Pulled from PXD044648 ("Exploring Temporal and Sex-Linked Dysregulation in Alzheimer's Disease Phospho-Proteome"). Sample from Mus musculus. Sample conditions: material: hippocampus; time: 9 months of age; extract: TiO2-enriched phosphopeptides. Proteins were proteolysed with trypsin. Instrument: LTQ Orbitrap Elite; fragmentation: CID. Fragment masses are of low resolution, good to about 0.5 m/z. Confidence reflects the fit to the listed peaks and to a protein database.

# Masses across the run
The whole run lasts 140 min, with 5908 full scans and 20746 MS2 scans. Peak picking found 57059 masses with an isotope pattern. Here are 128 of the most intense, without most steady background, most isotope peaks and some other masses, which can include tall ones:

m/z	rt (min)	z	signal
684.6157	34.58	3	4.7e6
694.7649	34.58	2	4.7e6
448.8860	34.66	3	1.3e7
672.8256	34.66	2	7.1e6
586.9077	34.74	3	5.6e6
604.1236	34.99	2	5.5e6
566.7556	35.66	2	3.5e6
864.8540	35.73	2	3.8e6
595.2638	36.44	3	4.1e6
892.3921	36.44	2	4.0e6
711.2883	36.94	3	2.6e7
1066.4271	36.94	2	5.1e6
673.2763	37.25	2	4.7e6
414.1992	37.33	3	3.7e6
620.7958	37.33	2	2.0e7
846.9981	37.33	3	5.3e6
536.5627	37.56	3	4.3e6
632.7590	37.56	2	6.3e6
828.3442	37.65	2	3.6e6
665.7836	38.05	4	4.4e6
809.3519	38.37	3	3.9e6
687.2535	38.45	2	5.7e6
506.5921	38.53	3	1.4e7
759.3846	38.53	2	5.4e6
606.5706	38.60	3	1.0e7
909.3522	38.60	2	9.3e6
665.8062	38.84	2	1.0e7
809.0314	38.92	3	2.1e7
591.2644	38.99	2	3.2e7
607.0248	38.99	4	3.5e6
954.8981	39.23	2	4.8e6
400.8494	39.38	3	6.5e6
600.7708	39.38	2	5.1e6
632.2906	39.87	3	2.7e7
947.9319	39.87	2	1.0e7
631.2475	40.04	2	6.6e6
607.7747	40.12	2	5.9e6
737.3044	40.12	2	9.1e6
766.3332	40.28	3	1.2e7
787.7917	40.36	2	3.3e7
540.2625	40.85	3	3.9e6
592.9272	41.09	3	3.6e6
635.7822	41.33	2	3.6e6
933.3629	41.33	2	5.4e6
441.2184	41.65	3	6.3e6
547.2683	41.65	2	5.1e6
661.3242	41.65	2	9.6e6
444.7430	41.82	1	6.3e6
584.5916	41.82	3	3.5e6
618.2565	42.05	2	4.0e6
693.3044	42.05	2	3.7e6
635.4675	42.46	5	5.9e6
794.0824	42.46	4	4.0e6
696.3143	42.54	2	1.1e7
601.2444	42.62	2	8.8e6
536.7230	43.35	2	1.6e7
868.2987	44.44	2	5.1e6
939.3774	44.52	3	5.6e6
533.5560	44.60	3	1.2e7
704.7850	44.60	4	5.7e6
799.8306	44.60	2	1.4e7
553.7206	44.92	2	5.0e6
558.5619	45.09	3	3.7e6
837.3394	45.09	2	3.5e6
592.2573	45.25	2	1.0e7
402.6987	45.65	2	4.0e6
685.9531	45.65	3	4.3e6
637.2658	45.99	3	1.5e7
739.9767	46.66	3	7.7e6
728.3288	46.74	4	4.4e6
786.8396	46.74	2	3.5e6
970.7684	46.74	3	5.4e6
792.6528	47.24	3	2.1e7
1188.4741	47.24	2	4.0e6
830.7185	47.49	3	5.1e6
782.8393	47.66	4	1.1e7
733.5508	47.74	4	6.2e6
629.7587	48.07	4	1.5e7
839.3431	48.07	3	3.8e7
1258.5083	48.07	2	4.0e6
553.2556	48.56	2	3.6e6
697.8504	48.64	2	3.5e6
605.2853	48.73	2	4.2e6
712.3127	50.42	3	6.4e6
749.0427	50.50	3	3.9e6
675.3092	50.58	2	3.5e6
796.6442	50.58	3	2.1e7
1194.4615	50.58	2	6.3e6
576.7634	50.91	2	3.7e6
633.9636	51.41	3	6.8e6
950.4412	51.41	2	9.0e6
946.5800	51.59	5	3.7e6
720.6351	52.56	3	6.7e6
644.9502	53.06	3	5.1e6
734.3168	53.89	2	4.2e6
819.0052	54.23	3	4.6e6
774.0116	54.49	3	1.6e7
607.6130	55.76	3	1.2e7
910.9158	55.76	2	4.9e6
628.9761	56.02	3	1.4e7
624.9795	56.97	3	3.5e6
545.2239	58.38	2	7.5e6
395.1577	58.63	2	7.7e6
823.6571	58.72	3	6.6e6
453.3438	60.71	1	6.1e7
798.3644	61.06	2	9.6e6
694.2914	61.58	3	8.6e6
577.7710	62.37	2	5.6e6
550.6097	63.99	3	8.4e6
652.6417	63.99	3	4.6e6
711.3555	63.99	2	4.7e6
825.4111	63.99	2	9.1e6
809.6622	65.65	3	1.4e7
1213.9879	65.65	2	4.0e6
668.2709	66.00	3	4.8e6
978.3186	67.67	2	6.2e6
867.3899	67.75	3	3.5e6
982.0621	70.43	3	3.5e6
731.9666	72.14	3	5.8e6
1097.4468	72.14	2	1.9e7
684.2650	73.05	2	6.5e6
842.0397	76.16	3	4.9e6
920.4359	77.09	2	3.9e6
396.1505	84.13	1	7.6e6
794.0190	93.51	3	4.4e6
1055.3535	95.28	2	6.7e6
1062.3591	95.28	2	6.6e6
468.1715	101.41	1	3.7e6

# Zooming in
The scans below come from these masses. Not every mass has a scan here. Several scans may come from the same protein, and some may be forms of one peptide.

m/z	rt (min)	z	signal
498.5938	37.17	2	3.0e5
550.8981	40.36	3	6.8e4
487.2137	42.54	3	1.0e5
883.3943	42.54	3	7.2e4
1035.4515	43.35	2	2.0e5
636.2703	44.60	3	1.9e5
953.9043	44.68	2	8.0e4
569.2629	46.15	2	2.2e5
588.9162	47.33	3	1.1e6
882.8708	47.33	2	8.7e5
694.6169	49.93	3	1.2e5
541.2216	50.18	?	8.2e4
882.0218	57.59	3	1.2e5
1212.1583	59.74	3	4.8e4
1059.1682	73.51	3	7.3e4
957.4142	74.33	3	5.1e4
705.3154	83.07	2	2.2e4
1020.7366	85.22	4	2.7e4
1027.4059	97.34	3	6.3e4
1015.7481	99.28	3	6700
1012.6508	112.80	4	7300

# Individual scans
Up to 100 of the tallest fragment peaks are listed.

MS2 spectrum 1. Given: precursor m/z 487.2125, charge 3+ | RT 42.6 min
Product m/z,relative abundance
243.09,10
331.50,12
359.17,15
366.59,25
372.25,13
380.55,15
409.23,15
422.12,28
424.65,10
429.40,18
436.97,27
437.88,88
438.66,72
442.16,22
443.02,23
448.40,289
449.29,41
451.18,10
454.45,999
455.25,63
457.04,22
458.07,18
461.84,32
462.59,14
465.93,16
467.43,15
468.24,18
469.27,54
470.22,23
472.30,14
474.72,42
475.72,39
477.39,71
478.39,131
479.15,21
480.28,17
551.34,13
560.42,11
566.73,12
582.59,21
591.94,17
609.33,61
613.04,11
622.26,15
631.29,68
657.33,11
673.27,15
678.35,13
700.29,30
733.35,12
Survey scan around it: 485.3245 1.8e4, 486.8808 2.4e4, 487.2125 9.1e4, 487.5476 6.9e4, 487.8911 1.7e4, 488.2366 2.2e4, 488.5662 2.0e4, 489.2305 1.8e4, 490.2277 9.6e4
Peptide: NKGPS[+79.9663]PVSS[+79.9663]EGIK
Reliability: favoured
Also possible: NKGPS[+79.9663]PVS[+79.9663]SEGIK, outside chance
The site of the modification is ambiguous.
From: Solute carrier family 12 member 5 (Slc12a5, Q91V14)
Peak annotations (best match): 454.45 -> precursor-H3PO4^3+, 448.40 -> y8^2+, 609.33 -> y11^2+, 700.29 -> y6

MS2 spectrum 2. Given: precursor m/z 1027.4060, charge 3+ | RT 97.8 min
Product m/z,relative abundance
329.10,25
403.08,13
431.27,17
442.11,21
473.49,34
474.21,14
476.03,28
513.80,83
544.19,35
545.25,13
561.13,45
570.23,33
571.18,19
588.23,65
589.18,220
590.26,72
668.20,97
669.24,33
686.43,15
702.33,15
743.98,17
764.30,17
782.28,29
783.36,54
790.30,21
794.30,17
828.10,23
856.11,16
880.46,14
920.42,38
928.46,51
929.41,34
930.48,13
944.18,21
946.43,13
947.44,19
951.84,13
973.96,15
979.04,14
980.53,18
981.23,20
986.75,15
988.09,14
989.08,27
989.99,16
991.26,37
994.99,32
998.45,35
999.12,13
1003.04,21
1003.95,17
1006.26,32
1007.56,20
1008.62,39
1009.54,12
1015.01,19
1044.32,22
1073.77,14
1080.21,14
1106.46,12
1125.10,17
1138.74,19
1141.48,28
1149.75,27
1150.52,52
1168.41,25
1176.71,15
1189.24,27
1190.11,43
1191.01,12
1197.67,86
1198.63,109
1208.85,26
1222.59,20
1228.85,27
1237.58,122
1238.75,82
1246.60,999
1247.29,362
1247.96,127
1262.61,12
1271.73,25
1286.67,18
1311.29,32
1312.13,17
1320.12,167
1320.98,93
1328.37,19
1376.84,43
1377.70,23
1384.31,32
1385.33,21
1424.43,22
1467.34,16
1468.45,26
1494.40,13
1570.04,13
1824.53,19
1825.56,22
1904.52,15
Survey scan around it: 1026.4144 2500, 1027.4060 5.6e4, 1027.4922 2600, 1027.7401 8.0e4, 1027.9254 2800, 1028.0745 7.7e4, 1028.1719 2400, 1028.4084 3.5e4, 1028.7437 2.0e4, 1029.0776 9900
Peptide: AWALFPPSDDY[+79.9663]DDTDDDDPFNPQESK
Reliability: uncertain
Also possible: AWALFPPSDDYDDTDDDDPFNPQES[+79.9663]K, outside chance; AWALFPPS[+79.9663]DDYDDTDDDDPFNPQESK, outside chance; AWALFPPSDDYDDT[+79.9663]DDDDPFNPQESK, outside chance
The site of the modification is ambiguous.
From: Protein tweety homolog 1 (Ttyh1, Q9D3A9)
Peak annotations (best match): 1246.60 -> y21^2+, 1247.29 -> b21^2+, 589.18 -> b5, 1320.12 -> y22^2+, 1237.58 -> y21-H2O^2+, 668.20 -> b6-H2O, 1197.67 -> y20^2+, 590.26 -> b5 13C, 588.23 -> y5, 783.36 -> b7, 928.46 -> y8-H2O, 1190.11 -> b20^2+, 669.24 -> b6-H2O 13C, 570.23 -> y5-H2O, 329.10 -> b3, 1044.32 -> y9-NH3, 442.11 -> b4

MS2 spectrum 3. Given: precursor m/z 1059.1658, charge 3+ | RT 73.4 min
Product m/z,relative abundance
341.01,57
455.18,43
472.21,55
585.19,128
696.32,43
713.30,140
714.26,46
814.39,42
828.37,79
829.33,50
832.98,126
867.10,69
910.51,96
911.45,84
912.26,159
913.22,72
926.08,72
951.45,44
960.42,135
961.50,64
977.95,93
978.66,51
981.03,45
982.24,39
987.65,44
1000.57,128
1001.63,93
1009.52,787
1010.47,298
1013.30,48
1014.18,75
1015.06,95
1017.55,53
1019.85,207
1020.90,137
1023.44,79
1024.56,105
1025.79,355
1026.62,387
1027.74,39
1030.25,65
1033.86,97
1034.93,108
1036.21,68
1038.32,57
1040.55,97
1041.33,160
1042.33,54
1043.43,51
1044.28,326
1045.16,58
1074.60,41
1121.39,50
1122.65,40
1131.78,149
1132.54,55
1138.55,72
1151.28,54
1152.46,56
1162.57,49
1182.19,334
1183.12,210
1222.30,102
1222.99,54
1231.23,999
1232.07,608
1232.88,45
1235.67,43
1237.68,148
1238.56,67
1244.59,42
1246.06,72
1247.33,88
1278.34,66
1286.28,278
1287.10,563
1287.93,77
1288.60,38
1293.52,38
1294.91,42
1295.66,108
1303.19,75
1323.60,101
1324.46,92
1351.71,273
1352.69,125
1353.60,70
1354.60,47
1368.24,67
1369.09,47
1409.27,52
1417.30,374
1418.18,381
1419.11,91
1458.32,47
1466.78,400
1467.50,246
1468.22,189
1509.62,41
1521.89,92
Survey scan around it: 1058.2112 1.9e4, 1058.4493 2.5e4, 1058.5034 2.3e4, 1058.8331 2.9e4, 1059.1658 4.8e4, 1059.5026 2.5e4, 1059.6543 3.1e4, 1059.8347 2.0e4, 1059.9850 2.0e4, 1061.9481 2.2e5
Peptide: unidentified

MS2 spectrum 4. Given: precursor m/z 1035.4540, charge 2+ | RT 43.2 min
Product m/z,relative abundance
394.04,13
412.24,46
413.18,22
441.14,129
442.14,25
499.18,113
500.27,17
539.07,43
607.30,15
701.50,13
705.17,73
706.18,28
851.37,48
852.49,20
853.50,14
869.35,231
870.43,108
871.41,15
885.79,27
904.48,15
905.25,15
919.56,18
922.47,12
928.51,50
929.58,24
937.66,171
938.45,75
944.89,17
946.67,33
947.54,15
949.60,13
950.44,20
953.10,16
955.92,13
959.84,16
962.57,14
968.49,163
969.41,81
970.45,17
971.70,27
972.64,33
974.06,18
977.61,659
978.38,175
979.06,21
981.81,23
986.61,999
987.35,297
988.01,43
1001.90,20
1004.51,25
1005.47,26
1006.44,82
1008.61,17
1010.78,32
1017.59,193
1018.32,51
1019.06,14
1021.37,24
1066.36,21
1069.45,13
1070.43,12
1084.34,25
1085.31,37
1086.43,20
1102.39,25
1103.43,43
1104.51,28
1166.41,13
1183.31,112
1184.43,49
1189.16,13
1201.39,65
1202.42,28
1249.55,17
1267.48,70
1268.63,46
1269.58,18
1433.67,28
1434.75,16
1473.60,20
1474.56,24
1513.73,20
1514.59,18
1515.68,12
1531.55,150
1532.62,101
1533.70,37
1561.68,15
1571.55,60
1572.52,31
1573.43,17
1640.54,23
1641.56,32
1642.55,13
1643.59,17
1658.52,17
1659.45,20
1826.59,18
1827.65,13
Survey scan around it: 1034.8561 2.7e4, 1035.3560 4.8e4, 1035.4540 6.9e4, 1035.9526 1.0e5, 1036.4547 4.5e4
Peptide: RS[+79.9663]SQPS[+79.9663]PTTVPASDSPPAK
Reliability: favoured
Also possible: RSS[+79.9663]QPS[+79.9663]PTTVPASDSPPAK, outside chance
The site of the modification is ambiguous.
From: MAP7 domain-containing protein 1 (Map7d1, A2AJI0)
Peak annotations (best match): 986.61 -> precursor-H3PO4^2+, 869.35 -> y9, 968.49 -> y10, 1531.55 -> y15, 441.14 -> b4-H3PO4, 499.18 -> y5, 1183.31 -> b10-H2O, 870.43 -> y9 13C, 1532.62 -> y15 13C, 969.41 -> y10 13C, 705.17 -> b6-H3PO4, 1267.48 -> y13, 1201.39 -> b10, 1571.55 -> b14, 851.37 -> y9-H2O, 1268.63 -> y13 13C, 412.24 -> y4, 539.07 -> b4, 1103.43 -> b10-H3PO4, 1085.31 -> b9-NH3, 1641.56 -> b15-NH3, 1572.52 -> b14 13C, 1202.42 -> b10 13C, 1433.67 -> y15-H3PO4, 1104.51 -> b10-H3PO4 13C, 706.18 -> b6-H3PO4 13C, 1102.39 -> b9, 1084.34 -> b9-H2O, 1004.51 -> b9-H3PO4, 442.14 -> b4-H3PO4 13C, 1640.54 -> b15-H2O, 1513.73 -> y15-H2O, 950.44 -> y10-H2O, 852.49 -> y9-H2O 13C, 1086.43 -> b9-NH3 13C, 1473.60 -> b14-H3PO4, 500.27 -> y5 13C, 1434.75 -> y15-H3PO4 13C, 1561.68 -> y16-H3PO4, 1642.55 -> b15-NH3 13C

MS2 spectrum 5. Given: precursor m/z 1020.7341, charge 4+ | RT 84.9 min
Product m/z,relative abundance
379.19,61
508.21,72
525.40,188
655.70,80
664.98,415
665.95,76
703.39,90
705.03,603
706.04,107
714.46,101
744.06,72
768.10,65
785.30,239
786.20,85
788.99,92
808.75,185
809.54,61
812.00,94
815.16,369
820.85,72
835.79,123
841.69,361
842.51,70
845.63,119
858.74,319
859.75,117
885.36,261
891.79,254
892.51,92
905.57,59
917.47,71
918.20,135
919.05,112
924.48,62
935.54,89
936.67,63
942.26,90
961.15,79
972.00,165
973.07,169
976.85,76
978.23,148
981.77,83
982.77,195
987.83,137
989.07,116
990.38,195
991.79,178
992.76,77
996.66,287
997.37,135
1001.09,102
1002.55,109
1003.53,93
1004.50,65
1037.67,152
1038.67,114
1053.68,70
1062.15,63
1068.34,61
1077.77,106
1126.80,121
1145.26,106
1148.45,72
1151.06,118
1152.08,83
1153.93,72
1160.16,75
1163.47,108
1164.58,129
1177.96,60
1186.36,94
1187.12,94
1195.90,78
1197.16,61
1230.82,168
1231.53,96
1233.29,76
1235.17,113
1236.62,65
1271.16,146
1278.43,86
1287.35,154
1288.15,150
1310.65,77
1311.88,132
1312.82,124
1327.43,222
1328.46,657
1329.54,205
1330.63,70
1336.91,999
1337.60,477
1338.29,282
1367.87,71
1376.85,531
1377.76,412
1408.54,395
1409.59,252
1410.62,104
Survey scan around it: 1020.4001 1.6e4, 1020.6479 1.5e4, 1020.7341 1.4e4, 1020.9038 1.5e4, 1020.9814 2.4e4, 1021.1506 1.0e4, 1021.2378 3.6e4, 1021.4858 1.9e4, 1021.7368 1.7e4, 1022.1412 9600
Peptide: IPQEPRPSPEGDPS[+79.9663]PPPPPTPMSALVPDTPPDT[+79.9663]PPALK
Reliability: uncertain
Also possible: IPQEPRPSPEGDPSPPPPPT[+79.9663]PMSALVPDTPPDT[+79.9663]PPALK, outside chance; IPQEPRPSPEGDPS[+79.9663]PPPPPTPMSALVPDT[+79.9663]PPDTPPALK, outside chance; IPQEPRPSPEGDPSPPPPPTPMS[+79.9663]ALVPDTPPDT[+79.9663]PPALK, outside chance
The site of the modification is ambiguous.
From: MAP7 domain-containing protein 1 (Map7d1, A2AJI0), if the peptide is right
Peak annotations (best match): 1328.46 -> y12, 1376.85 -> b26^2+, 664.98 -> y12^2+, 996.66 -> precursor-H3PO4^4+, 1329.54 -> y12 13C, 525.40 -> y5, 1235.17 -> b23^2+, 1002.55 -> b9, 1077.77 -> b20^2+, 714.46 -> y13^2+, 1231.53 -> y11, 1186.36 -> b23-H3PO4^2+, 703.39 -> b6-H2O, 1278.43 -> b25-H3PO4^2+, 1310.65 -> y12-H2O, 917.47 -> y9-H3PO4, 905.57 -> b8

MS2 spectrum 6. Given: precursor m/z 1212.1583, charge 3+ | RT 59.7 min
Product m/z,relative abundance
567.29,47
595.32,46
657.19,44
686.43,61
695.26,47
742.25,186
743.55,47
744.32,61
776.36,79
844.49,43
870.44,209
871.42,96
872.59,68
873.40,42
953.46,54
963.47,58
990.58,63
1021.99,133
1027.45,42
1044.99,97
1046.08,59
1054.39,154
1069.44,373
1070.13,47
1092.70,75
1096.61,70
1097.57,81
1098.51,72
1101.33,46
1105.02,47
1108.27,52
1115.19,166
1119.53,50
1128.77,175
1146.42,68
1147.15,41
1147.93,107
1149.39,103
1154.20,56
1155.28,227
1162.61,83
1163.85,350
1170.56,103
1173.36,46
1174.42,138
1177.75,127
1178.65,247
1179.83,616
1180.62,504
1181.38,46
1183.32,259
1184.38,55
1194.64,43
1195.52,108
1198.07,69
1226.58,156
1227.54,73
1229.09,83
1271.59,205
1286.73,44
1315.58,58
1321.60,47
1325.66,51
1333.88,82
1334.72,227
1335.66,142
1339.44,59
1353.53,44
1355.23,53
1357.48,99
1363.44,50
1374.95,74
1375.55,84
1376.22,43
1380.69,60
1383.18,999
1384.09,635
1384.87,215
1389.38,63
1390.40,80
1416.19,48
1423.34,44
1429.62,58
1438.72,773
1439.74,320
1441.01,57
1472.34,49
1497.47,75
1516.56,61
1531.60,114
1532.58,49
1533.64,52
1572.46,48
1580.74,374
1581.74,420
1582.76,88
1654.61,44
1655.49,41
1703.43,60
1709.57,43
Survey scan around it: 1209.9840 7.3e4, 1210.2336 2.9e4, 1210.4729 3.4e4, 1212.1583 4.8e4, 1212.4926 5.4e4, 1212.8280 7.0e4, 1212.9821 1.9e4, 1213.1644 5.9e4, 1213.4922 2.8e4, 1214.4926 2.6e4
Peptide: VMDEPAVQPSEPVS[+79.9663]PSC[+57.0215]DYDTETDEAKEDDAK
Reliability: favoured
From: Diacylglycerol kinase eta (Dgkh, D3YXJ0), if the peptide is right
Peak annotations: 1383.18 -> y24^2+, 1179.83 -> precursor-H3PO4^3+, 1580.74 -> y28^2+, 1183.32 -> b11, 1334.72 -> y23^2+, 870.44 -> b8, 742.25 -> b7, 1128.77 -> y19^2+ or y20-H3PO4^2+, 1226.58 -> y21^2+, 1054.39 -> b10, 1021.99 -> y27^3+, 1177.75 -> y20^2+ or y21-H3PO4^2+, 1531.60 -> y28-H3PO4^2+, 1044.99 -> y18^2+, 871.42 -> b8 13C, 776.36 -> y7, 1184.38 -> b11 13C

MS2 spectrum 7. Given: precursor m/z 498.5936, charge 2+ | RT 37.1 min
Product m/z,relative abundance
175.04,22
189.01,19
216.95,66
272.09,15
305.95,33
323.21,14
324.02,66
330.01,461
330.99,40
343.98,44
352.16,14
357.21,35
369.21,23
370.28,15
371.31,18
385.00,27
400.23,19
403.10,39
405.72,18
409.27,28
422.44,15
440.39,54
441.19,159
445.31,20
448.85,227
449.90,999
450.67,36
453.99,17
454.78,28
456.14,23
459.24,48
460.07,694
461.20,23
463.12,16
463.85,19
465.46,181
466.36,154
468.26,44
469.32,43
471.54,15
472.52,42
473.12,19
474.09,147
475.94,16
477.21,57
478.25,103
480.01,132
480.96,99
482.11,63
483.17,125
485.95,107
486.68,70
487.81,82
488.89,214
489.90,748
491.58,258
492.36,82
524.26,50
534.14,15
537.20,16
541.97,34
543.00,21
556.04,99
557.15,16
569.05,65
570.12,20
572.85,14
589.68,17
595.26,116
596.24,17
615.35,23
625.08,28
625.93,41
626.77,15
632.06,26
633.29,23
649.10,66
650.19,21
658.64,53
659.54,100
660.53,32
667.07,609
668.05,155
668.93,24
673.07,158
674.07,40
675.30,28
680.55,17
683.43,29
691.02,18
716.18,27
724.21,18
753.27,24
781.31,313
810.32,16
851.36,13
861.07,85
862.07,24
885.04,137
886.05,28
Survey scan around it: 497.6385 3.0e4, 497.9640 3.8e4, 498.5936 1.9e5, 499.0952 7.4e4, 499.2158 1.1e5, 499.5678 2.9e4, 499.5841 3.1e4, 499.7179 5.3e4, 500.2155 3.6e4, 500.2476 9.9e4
Peptide: none found

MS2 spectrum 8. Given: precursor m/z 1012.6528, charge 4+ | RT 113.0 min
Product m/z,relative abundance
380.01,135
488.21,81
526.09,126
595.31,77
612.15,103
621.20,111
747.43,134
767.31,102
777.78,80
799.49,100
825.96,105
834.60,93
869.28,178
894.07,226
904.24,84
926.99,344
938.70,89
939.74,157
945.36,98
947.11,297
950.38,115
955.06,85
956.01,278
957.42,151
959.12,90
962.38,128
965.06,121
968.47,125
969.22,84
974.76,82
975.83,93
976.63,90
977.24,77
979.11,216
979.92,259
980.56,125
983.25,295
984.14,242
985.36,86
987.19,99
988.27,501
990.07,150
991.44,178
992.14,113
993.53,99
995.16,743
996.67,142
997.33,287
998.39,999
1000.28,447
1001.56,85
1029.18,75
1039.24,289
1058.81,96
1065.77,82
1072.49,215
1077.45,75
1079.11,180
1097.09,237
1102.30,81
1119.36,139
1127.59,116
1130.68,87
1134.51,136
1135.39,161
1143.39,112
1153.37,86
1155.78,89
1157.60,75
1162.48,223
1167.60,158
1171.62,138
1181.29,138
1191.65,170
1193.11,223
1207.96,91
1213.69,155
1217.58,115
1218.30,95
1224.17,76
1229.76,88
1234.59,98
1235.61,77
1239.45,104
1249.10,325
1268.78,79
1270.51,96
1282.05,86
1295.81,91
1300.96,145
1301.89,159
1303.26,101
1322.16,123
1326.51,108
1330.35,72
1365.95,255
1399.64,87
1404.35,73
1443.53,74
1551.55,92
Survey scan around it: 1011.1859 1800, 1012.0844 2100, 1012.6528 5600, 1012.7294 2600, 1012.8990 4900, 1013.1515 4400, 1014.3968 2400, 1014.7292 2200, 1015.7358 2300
Peptide: C[+57.0215]EGDIN[+0.9840]EC[+57.0215]LSNPC[+57.0215]SSEGSLDC[+57.0215]VQLKNNY[+79.9663]NC[+57.0215]IC[+57.0215]R as its M+1 isotope
Reliability: outside chance
Also possible: C[+57.0215]EGDINEC[+57.0215]LSNPC[+57.0215]SSEGSLDC[+57.0215]VQLKNNY[+79.9663]NC[+57.0215]IC[+57.0215]R as its M+2 isotope, outside chance; C[+57.0215]EGDINEC[+57.0215]LSN[+0.9840]PC[+57.0215]SSEGSLDC[+57.0215]VQLKNNY[+79.9663]NC[+57.0215]IC[+57.0215]R as its M+1 isotope, outside chance; C[+57.0215]EGDINEC[+57.0215]LSNPC[+57.0215]SSEGSLDC[+57.0215]VQLKN[+0.9840]NY[+79.9663]NC[+57.0215]IC[+57.0215]R as its M+1 isotope, outside chance
Deamidation and a 13C precursor both add about 1 Da.
From: Neurogenic locus notch homolog protein 2 (Notch2, O35516), if the peptide is right
Peak annotations (best match): 926.99 -> b16^2+, 1249.10 -> y20^2+, 1193.11 -> y8 or b21^2+, 979.11 -> b8, 1079.11 -> y7, 965.06 -> y6, 1303.26 -> y9-H2O

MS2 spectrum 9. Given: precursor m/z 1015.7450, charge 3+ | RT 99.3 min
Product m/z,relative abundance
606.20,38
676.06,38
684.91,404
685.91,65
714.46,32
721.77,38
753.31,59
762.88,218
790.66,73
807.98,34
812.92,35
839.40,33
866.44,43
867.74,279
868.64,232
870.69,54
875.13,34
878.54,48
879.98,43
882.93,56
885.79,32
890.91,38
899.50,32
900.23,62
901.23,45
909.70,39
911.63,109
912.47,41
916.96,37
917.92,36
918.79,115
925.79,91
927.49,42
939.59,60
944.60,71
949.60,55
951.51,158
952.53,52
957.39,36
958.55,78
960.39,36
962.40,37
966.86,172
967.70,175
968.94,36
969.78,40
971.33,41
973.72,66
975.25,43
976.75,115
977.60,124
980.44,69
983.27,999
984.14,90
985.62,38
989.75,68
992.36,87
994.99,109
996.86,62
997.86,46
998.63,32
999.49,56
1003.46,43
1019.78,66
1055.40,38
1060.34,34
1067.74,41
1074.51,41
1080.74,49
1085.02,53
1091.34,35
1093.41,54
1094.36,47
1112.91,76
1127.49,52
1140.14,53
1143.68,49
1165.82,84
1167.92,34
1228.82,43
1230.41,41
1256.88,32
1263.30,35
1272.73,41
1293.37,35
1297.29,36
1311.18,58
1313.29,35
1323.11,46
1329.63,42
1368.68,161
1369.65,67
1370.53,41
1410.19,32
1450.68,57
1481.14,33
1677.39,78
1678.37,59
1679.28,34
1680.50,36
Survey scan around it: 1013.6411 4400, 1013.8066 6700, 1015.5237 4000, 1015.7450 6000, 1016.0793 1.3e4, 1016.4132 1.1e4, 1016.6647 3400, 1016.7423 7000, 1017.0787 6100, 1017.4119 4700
Peptide: [+42.0106]-MEDSM[+15.9949]DMDMS[+79.9663]PLRPQNYLFGC[+57.0215]ELK
Reliability: uncertain
Also possible: [+42.0106]-M[+15.9949]EDSMDMDMS[+79.9663]PLRPQNYLFGC[+57.0215]ELK, outside chance; [+42.0106]-MEDSMDM[+15.9949]DMS[+79.9663]PLRPQNYLFGC[+57.0215]ELK, outside chance
The site of the modification is ambiguous.
From: Nucleophosmin (Npm1, Q61937)
Peak annotations (best match): 983.27 -> precursor-H3PO4^3+, 684.91 -> y11^2+, 867.74 -> y14^2+, 762.88 -> y12^2+, 1368.68 -> y11, 951.51 -> y15^2+, 925.79 -> y23-H3PO4^3+, 1369.65 -> y11 13C, 753.31 -> y6, 1311.18 -> b10, 1143.68 -> y9, 866.44 -> y7, 606.20 -> y5

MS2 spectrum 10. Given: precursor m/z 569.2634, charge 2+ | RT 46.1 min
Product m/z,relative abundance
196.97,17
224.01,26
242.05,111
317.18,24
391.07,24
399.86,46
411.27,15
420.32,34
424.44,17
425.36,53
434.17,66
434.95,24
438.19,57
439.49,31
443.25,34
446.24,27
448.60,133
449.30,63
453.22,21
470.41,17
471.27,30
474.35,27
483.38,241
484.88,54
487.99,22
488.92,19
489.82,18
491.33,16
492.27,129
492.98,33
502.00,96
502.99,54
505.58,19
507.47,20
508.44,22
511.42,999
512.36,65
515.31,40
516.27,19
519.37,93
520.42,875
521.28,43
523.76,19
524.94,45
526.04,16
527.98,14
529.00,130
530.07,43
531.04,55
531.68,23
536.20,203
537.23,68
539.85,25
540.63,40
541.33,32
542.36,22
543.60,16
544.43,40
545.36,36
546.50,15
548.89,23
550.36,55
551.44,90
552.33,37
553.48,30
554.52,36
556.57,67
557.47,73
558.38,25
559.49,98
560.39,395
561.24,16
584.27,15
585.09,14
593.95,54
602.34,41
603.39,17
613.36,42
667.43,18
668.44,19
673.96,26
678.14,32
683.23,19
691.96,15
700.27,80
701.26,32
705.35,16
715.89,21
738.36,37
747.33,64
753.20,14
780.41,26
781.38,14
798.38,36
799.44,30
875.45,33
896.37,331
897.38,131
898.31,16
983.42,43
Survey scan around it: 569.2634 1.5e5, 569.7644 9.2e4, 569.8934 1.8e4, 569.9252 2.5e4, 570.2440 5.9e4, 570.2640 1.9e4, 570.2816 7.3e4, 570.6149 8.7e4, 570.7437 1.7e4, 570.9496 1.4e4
Peptide: GPSPVSS[+79.9663]EGIK
Reliability: probable
From: Solute carrier family 12 member 5 (Slc12a5, Q91V14)
Peak annotations: 520.42 -> precursor-H3PO4^2+, 560.39 -> precursor-H2O^2+, 896.37 -> y8, 483.38 -> y9-H2O^2+, 448.60 -> y8^2+, 897.38 -> y8 13C, 492.27 -> y9^2+, 242.05 -> b3, 700.27 -> y6, 438.19 -> b5, 983.42 -> y9, 613.36 -> y5, 602.34 -> y6-H3PO4, 515.31 -> y5-H3PO4, 798.38 -> y8-H3PO4, 446.24 -> y4, 224.01 -> b3-H2O, 780.41 -> b9-H3PO4, 317.18 -> y3, 603.39 -> y6-H3PO4 13C

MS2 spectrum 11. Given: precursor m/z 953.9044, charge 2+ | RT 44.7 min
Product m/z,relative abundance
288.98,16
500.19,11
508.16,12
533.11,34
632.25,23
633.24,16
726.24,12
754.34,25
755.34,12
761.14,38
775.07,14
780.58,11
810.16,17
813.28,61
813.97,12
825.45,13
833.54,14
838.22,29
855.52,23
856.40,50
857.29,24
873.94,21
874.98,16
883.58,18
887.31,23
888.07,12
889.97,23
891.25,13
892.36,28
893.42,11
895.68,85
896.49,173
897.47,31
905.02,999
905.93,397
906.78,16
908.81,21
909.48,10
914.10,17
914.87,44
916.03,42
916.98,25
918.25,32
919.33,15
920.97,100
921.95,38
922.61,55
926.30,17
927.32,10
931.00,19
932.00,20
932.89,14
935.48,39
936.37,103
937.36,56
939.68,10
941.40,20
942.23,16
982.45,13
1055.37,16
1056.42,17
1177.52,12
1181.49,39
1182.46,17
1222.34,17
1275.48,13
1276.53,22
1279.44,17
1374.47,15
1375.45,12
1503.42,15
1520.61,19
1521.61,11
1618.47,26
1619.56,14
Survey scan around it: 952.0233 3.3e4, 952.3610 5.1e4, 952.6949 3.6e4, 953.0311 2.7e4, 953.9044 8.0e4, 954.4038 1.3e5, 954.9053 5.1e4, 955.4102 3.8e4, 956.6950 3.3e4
Peptide: AAQQTKGS[+79.9663]YMEVEDNR
Reliability: secure
From: Aquaporin-4 (Aqp4, P55088)
Peak annotations: 905.02 -> precursor-H3PO4^2+, 1181.49 -> y10-H3PO4, 761.14 -> y6, 533.11 -> y4, 918.25 -> y15^2+, 892.36 -> y7, 754.34 -> b8-H3PO4, 632.25 -> y5, 1276.53 -> b12-H3PO4, 1520.61 -> b14-H3PO4, 1182.46 -> y10-H3PO4 13C, 755.34 -> b8-H3PO4 13C, 893.42 -> y7 13C, 1521.61 -> b14-H3PO4 13C

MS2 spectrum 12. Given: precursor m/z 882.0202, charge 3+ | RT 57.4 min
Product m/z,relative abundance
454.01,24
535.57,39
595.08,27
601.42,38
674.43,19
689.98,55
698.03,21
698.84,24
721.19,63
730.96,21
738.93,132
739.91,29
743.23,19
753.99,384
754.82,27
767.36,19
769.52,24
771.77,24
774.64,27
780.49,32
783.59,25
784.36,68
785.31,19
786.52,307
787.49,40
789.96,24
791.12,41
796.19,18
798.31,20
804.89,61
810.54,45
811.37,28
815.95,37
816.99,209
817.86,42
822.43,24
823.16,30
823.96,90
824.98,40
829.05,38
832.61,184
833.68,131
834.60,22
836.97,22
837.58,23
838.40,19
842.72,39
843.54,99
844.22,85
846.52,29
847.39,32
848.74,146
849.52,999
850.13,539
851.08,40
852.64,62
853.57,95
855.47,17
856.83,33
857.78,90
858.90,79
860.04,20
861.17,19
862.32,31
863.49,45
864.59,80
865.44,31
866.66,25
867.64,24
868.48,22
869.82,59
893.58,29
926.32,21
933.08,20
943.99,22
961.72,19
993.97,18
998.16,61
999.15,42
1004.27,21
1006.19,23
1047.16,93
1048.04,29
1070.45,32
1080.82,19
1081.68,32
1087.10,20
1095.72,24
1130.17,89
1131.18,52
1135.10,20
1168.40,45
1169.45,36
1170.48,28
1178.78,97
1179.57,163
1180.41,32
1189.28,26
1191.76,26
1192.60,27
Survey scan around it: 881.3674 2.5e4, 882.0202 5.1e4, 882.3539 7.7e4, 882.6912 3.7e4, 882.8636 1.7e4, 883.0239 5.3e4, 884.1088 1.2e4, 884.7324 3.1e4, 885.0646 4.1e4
Peptide: TGEPS[+79.9663]PPHDVLHEPPDTVS[+79.9663]DDDK
Reliability: probable
Also possible: TGEPS[+79.9663]PPHDVLHEPPDT[+79.9663]VSDDDK, outside chance
The site of the modification is ambiguous.
From: RalA-binding protein 1 (Ralbp1, Q62172)
Peak annotations (best match): 849.52 -> precursor-H3PO4^3+, 753.99 -> y19^3+ or y20-H3PO4^3+, 786.52 -> y20^3+, 832.61 -> y15-H3PO4^2+, 738.93 -> b13^2+, 1178.78 -> y20^2+, 1047.16 -> y18^2+, 823.96 -> y14^2+, 1130.17 -> y20-H3PO4^2+ or y19^2+, 844.22 -> b16-H3PO4^2+, 689.98 -> b13-H3PO4^2+, 1168.40 -> y10, 1169.45 -> y10 13C, 1070.45 -> y10-H3PO4

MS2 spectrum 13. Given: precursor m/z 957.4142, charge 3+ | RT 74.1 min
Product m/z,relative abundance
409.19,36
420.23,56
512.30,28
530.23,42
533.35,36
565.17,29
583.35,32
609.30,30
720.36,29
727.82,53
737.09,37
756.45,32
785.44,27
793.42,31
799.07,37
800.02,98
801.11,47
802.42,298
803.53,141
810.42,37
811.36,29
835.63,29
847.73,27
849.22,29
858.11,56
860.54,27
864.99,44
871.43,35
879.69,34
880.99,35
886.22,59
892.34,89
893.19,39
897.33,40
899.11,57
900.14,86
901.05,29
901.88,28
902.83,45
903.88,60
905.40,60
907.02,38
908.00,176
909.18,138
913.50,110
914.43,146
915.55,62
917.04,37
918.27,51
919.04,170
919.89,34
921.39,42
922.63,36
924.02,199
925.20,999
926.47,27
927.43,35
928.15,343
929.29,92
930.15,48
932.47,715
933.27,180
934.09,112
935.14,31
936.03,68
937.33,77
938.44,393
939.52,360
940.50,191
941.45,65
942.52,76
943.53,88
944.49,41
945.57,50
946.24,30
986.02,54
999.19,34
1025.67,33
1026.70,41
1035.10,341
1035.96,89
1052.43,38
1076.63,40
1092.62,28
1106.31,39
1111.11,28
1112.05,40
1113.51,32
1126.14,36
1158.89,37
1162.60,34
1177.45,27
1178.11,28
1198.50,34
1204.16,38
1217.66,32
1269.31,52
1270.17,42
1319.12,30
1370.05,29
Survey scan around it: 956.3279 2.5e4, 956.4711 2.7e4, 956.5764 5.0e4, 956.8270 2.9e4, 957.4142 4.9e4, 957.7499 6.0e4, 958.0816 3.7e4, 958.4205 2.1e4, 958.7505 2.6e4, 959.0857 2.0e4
Peptide: VPPGIGPAIPEEDTVES[+79.9663]ASDES[+79.9663]LGESK
Reliability: favoured
Also possible: VPPGIGPAIPEEDTVES[+79.9663]AS[+79.9663]DESLGESK, outside chance; VPPGIGPAIPEEDT[+79.9663]VESASDES[+79.9663]LGESK, outside chance
The site of the modification is ambiguous.
From: Diacylglycerol kinase eta (Dgkh, D3YXJ0)
Peak annotations (best match): 925.20 -> precursor-H3PO4^3+, 1035.10 -> y18^2+, 802.42 -> b9, 803.53 -> b9 13C, 800.02 -> y14^2+, 420.23 -> y4, 533.35 -> y5

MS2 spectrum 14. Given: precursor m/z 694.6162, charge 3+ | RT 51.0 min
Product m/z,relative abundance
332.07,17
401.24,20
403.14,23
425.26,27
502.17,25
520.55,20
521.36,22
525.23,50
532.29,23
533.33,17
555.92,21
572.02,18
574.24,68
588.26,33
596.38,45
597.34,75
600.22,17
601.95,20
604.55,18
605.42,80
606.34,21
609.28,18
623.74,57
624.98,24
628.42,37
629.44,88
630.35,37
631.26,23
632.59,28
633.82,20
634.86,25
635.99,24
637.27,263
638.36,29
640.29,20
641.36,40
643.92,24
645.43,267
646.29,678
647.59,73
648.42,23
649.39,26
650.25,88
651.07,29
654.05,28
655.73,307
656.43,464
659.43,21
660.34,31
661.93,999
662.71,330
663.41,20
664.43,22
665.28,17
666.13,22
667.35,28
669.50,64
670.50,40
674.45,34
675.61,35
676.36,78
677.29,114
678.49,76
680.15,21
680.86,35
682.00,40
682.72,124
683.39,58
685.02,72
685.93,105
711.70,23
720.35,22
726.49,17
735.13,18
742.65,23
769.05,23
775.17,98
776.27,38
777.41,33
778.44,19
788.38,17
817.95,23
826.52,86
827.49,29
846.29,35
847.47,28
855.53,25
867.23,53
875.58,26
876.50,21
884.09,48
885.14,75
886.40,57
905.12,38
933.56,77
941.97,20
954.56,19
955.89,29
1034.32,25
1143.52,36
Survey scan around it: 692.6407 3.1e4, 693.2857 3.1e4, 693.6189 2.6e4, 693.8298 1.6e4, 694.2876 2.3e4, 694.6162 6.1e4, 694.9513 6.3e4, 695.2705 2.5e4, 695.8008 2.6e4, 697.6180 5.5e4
Peptide: TDDVS[+79.9663]EKTS[+79.9663]LADQEEVR
Reliability: favoured
Also possible: TDDVS[+79.9663]EKT[+79.9663]SLADQEEVR, outside chance; TDDVSEKT[+79.9663]S[+79.9663]LADQEEVR, outside chance
The site of the modification is ambiguous.
From: Phospholipid-transporting ATPase IA (Atp8a1, P70704)
Peak annotations (best match): 661.93 -> precursor-H3PO4^3+, 645.43 -> b11-H2O^2+, 775.17 -> y6, 629.44 -> y11-H3PO4^2+ or b6-H3PO4, 826.52 -> y13^2+, 776.27 -> y6 13C, 660.34 -> y5, 532.29 -> y4

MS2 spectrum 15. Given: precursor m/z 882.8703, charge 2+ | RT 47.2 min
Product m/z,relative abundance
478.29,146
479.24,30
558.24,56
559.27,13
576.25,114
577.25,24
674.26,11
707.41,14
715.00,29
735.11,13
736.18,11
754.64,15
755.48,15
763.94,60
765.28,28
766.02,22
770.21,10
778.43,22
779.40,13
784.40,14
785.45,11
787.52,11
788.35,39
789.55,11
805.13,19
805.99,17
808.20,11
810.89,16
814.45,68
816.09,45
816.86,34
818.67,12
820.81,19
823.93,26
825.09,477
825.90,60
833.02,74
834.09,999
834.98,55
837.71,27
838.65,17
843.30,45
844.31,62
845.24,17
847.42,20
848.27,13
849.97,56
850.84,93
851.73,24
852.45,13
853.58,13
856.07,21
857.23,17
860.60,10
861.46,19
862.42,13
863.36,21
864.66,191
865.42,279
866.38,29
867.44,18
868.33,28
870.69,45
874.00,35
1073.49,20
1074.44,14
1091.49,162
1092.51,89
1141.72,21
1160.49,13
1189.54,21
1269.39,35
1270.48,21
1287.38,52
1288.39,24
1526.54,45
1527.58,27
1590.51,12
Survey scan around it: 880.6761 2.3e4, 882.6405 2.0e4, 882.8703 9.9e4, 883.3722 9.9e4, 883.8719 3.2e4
Peptide: HTGPNS[+79.9663]PDTANDGFVR
Reliability: secure
From: Heterogeneous nuclear ribonucleoprotein H (Hnrnph1, O35737) (or a close relative)
Peak annotations: 834.09 -> precursor-H3PO4^2+, 1091.49 -> y10, 478.29 -> y4, 576.25 -> b6-H3PO4 or y5-NH3, 1092.51 -> y10 13C, 814.45 -> y15^2+, 763.94 -> y14^2+, 1287.38 -> b12, 1526.54 -> y14, 788.35 -> b8-H3PO4, 874.00 -> precursor-H2O^2+, 1269.39 -> b12-H2O, 715.00 -> y14-H3PO4^2+, 765.28 -> y15-H3PO4^2+, 868.33 -> b8-H2O, 1527.58 -> y14 13C, 1288.39 -> b12 13C, 778.43 -> y7, 1189.54 -> b12-H3PO4, 1073.49 -> y10-H2O, 779.40 -> y7 13C, 1160.49 -> y11-H3PO4

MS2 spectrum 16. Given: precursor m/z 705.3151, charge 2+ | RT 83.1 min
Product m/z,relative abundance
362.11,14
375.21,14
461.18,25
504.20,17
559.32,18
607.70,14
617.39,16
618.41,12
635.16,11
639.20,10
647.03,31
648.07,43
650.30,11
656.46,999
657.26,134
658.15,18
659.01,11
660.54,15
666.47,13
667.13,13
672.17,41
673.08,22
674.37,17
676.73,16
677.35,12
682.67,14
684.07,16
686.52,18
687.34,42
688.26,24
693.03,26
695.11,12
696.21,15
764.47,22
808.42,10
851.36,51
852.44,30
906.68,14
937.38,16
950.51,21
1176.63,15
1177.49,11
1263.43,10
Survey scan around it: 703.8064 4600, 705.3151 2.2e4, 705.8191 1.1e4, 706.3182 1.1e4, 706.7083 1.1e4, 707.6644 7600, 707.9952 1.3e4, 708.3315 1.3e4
Peptide: YS[+79.9663]EVSFLELDK
Reliability: secure
From: Nuclear receptor-binding protein 2 (Nrbp2, Q91V36)
Peak annotations: 656.46 -> precursor-H3PO4^2+, 851.36 -> y7, 852.44 -> y7 13C, 461.18 -> b4-H3PO4, 764.47 -> y6, 950.51 -> y8, 937.38 -> b8-H3PO4, 362.11 -> b3-H3PO4, 808.42 -> b7-H3PO4

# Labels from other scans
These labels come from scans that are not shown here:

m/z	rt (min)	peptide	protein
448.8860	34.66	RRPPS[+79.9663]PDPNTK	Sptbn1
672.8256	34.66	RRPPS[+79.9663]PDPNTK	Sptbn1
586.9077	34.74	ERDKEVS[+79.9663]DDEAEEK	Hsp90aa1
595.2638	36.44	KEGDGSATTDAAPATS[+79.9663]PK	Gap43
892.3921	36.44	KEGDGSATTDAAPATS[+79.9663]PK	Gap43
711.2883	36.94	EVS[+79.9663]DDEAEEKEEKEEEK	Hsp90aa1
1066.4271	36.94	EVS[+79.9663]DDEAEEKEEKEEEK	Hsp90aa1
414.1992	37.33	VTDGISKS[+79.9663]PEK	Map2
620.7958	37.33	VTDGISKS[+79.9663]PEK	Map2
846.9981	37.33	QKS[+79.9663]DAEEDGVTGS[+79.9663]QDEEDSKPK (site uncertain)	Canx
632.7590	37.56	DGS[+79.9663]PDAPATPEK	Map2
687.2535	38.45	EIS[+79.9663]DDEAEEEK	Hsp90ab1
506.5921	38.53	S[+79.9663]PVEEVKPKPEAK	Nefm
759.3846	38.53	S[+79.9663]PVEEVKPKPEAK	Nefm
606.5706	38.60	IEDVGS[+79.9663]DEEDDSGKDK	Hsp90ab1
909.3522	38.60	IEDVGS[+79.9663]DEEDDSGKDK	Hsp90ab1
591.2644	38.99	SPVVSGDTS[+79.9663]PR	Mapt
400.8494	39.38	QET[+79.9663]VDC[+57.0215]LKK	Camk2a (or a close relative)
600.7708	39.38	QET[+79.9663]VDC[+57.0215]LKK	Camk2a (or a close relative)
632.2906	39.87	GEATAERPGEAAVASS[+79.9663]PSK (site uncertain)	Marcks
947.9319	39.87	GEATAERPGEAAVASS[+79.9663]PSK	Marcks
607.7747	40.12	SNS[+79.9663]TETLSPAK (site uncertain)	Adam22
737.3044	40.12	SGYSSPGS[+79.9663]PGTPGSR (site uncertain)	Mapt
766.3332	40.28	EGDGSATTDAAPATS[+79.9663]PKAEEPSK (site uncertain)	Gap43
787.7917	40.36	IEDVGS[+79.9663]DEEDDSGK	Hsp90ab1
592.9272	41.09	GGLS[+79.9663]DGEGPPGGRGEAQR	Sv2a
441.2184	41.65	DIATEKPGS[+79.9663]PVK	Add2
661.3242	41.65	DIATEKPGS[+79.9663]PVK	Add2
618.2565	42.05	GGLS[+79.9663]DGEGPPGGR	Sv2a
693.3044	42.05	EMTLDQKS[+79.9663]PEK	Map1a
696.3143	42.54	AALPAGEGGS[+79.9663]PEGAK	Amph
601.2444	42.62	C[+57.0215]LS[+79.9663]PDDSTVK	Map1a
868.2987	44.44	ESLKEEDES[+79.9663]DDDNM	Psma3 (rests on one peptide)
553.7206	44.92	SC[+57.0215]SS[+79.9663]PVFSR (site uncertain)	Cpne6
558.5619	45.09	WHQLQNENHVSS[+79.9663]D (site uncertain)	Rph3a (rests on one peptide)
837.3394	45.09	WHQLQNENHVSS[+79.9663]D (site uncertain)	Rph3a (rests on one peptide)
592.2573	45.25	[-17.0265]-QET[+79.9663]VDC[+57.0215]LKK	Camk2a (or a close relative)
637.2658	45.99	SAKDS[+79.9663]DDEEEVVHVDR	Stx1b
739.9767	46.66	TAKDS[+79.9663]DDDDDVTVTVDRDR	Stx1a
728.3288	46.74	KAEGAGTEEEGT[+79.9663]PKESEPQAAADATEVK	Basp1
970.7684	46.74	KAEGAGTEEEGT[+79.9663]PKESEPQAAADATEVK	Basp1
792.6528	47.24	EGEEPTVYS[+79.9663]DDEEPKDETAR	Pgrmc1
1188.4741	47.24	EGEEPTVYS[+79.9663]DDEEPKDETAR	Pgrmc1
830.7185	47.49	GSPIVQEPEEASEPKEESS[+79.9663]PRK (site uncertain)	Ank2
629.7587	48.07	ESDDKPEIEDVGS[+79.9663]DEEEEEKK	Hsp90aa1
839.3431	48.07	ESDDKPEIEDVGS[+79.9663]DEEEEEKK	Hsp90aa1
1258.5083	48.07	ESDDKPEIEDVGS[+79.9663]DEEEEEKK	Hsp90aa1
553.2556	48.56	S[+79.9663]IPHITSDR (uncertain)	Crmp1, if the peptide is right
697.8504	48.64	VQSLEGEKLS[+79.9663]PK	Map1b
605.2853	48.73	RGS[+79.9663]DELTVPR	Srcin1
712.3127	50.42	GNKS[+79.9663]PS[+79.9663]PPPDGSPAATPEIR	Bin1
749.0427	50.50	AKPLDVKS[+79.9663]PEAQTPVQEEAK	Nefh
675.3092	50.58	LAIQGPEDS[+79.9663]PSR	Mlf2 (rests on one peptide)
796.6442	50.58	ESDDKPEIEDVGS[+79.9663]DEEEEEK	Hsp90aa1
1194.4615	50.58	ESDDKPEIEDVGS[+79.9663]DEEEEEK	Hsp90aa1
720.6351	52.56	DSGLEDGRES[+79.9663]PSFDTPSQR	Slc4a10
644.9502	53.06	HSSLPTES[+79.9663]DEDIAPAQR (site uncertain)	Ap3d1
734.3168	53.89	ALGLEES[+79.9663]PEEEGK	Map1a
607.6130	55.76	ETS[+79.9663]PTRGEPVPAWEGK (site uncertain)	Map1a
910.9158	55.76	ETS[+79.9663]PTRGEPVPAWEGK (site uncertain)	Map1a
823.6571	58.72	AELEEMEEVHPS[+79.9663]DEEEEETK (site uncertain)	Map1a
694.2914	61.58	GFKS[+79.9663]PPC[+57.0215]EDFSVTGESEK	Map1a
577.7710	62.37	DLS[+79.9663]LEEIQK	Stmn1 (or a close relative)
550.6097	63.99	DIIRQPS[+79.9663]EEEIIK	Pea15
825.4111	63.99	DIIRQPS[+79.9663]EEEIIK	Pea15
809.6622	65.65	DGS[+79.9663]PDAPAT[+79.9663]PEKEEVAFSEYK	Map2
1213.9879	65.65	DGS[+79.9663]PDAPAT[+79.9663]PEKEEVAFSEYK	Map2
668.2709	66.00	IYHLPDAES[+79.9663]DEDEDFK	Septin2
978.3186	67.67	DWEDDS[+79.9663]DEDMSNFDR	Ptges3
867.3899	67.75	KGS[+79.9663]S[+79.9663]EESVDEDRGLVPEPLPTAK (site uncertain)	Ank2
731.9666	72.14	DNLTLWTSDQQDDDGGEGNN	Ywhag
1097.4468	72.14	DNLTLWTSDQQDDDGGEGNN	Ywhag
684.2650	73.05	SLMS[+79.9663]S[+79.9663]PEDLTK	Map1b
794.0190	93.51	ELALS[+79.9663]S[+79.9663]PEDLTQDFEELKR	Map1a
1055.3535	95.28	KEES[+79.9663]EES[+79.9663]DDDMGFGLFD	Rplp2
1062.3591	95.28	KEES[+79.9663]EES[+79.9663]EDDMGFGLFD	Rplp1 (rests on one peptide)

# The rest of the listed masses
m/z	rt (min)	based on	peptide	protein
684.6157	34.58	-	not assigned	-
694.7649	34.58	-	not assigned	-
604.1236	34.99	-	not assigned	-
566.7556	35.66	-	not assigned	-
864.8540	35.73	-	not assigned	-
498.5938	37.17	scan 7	not assigned	-
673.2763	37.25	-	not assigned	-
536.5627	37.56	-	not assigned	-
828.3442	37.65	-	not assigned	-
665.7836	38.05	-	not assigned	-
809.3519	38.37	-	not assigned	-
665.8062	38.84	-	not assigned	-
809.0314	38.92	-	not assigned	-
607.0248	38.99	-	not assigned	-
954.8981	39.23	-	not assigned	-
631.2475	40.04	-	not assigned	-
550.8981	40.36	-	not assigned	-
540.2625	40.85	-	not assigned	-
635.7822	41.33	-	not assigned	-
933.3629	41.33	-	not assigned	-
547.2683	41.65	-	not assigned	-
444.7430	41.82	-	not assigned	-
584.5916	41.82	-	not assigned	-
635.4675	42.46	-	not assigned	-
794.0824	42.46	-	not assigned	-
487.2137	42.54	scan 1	NKGPS[+79.9663]PVSS[+79.9663]EGIK (site uncertain)	Slc12a5
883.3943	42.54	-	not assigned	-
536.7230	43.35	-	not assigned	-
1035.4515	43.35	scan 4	RS[+79.9663]SQPS[+79.9663]PTTVPASDSPPAK (site uncertain)	Map7d1
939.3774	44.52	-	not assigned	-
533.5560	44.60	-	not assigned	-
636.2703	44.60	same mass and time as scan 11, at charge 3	AAQQTKGS[+79.9663]YMEVEDNR	Aqp4
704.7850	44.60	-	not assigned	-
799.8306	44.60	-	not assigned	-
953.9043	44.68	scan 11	AAQQTKGS[+79.9663]YMEVEDNR	Aqp4
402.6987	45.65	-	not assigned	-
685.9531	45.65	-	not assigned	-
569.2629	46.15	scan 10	GPSPVSS[+79.9663]EGIK	Slc12a5
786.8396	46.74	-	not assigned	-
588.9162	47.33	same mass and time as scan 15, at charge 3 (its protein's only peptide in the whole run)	HTGPNS[+79.9663]PDTANDGFVR	Hnrnph1 (or a close relative) (rests on one peptide)
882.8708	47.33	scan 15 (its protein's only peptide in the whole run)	HTGPNS[+79.9663]PDTANDGFVR	Hnrnph1 (or a close relative) (rests on one peptide)
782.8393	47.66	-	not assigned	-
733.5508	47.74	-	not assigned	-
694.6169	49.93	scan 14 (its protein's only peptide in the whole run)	TDDVS[+79.9663]EKTS[+79.9663]LADQEEVR (site uncertain)	Atp8a1 (rests on one peptide)
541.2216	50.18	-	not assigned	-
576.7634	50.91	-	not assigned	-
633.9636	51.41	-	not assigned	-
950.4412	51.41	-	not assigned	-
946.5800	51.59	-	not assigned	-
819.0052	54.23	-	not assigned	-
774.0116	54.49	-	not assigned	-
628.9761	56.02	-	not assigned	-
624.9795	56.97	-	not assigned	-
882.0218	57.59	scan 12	TGEPS[+79.9663]PPHDVLHEPPDTVS[+79.9663]DDDK (site uncertain)	Ralbp1
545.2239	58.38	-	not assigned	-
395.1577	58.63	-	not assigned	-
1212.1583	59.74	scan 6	VMDEPAVQPSEPVS[+79.9663]PSC[+57.0215]DYDTETDEAKEDDAK (uncertain)	Dgkh, if the peptide is right
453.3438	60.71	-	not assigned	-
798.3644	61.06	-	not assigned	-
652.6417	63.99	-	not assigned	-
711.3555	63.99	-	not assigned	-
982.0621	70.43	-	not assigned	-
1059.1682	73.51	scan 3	not assigned	-
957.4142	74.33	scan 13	VPPGIGPAIPEEDTVES[+79.9663]ASDES[+79.9663]LGESK (site uncertain)	Dgkh
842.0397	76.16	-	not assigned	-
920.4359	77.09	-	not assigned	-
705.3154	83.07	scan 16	YS[+79.9663]EVSFLELDK	Nrbp2
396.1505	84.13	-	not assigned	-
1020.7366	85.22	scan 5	IPQEPRPSPEGDPS[+79.9663]PPPPPTPMSALVPDTPPDT[+79.9663]PPALK (only a guess)	Map7d1, if the peptide is right
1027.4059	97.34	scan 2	AWALFPPSDDY[+79.9663]DDTDDDDPFNPQESK (site uncertain)	Ttyh1
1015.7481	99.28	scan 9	[+42.0106]-MEDSM[+15.9949]DMDMS[+79.9663]PLRPQNYLFGC[+57.0215]ELK (site uncertain)	Npm1
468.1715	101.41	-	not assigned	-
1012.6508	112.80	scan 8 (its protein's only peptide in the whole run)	C[+57.0215]EGDIN[+0.9840]EC[+57.0215]LSNPC[+57.0215]SSEGSLDC[+57.0215]VQLKNNY[+79.9663]NC[+57.0215]IC[+57.0215]R as its M+1 isotope (only a guess)	Notch2, if the peptide is right (rests on one peptide)

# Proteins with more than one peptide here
- Scans 1 and 10: 2 peptides of Solute carrier family 12 member 5 (Slc12a5, Q91V14). These scans cover residues 1040-1052 of its 1138 residues.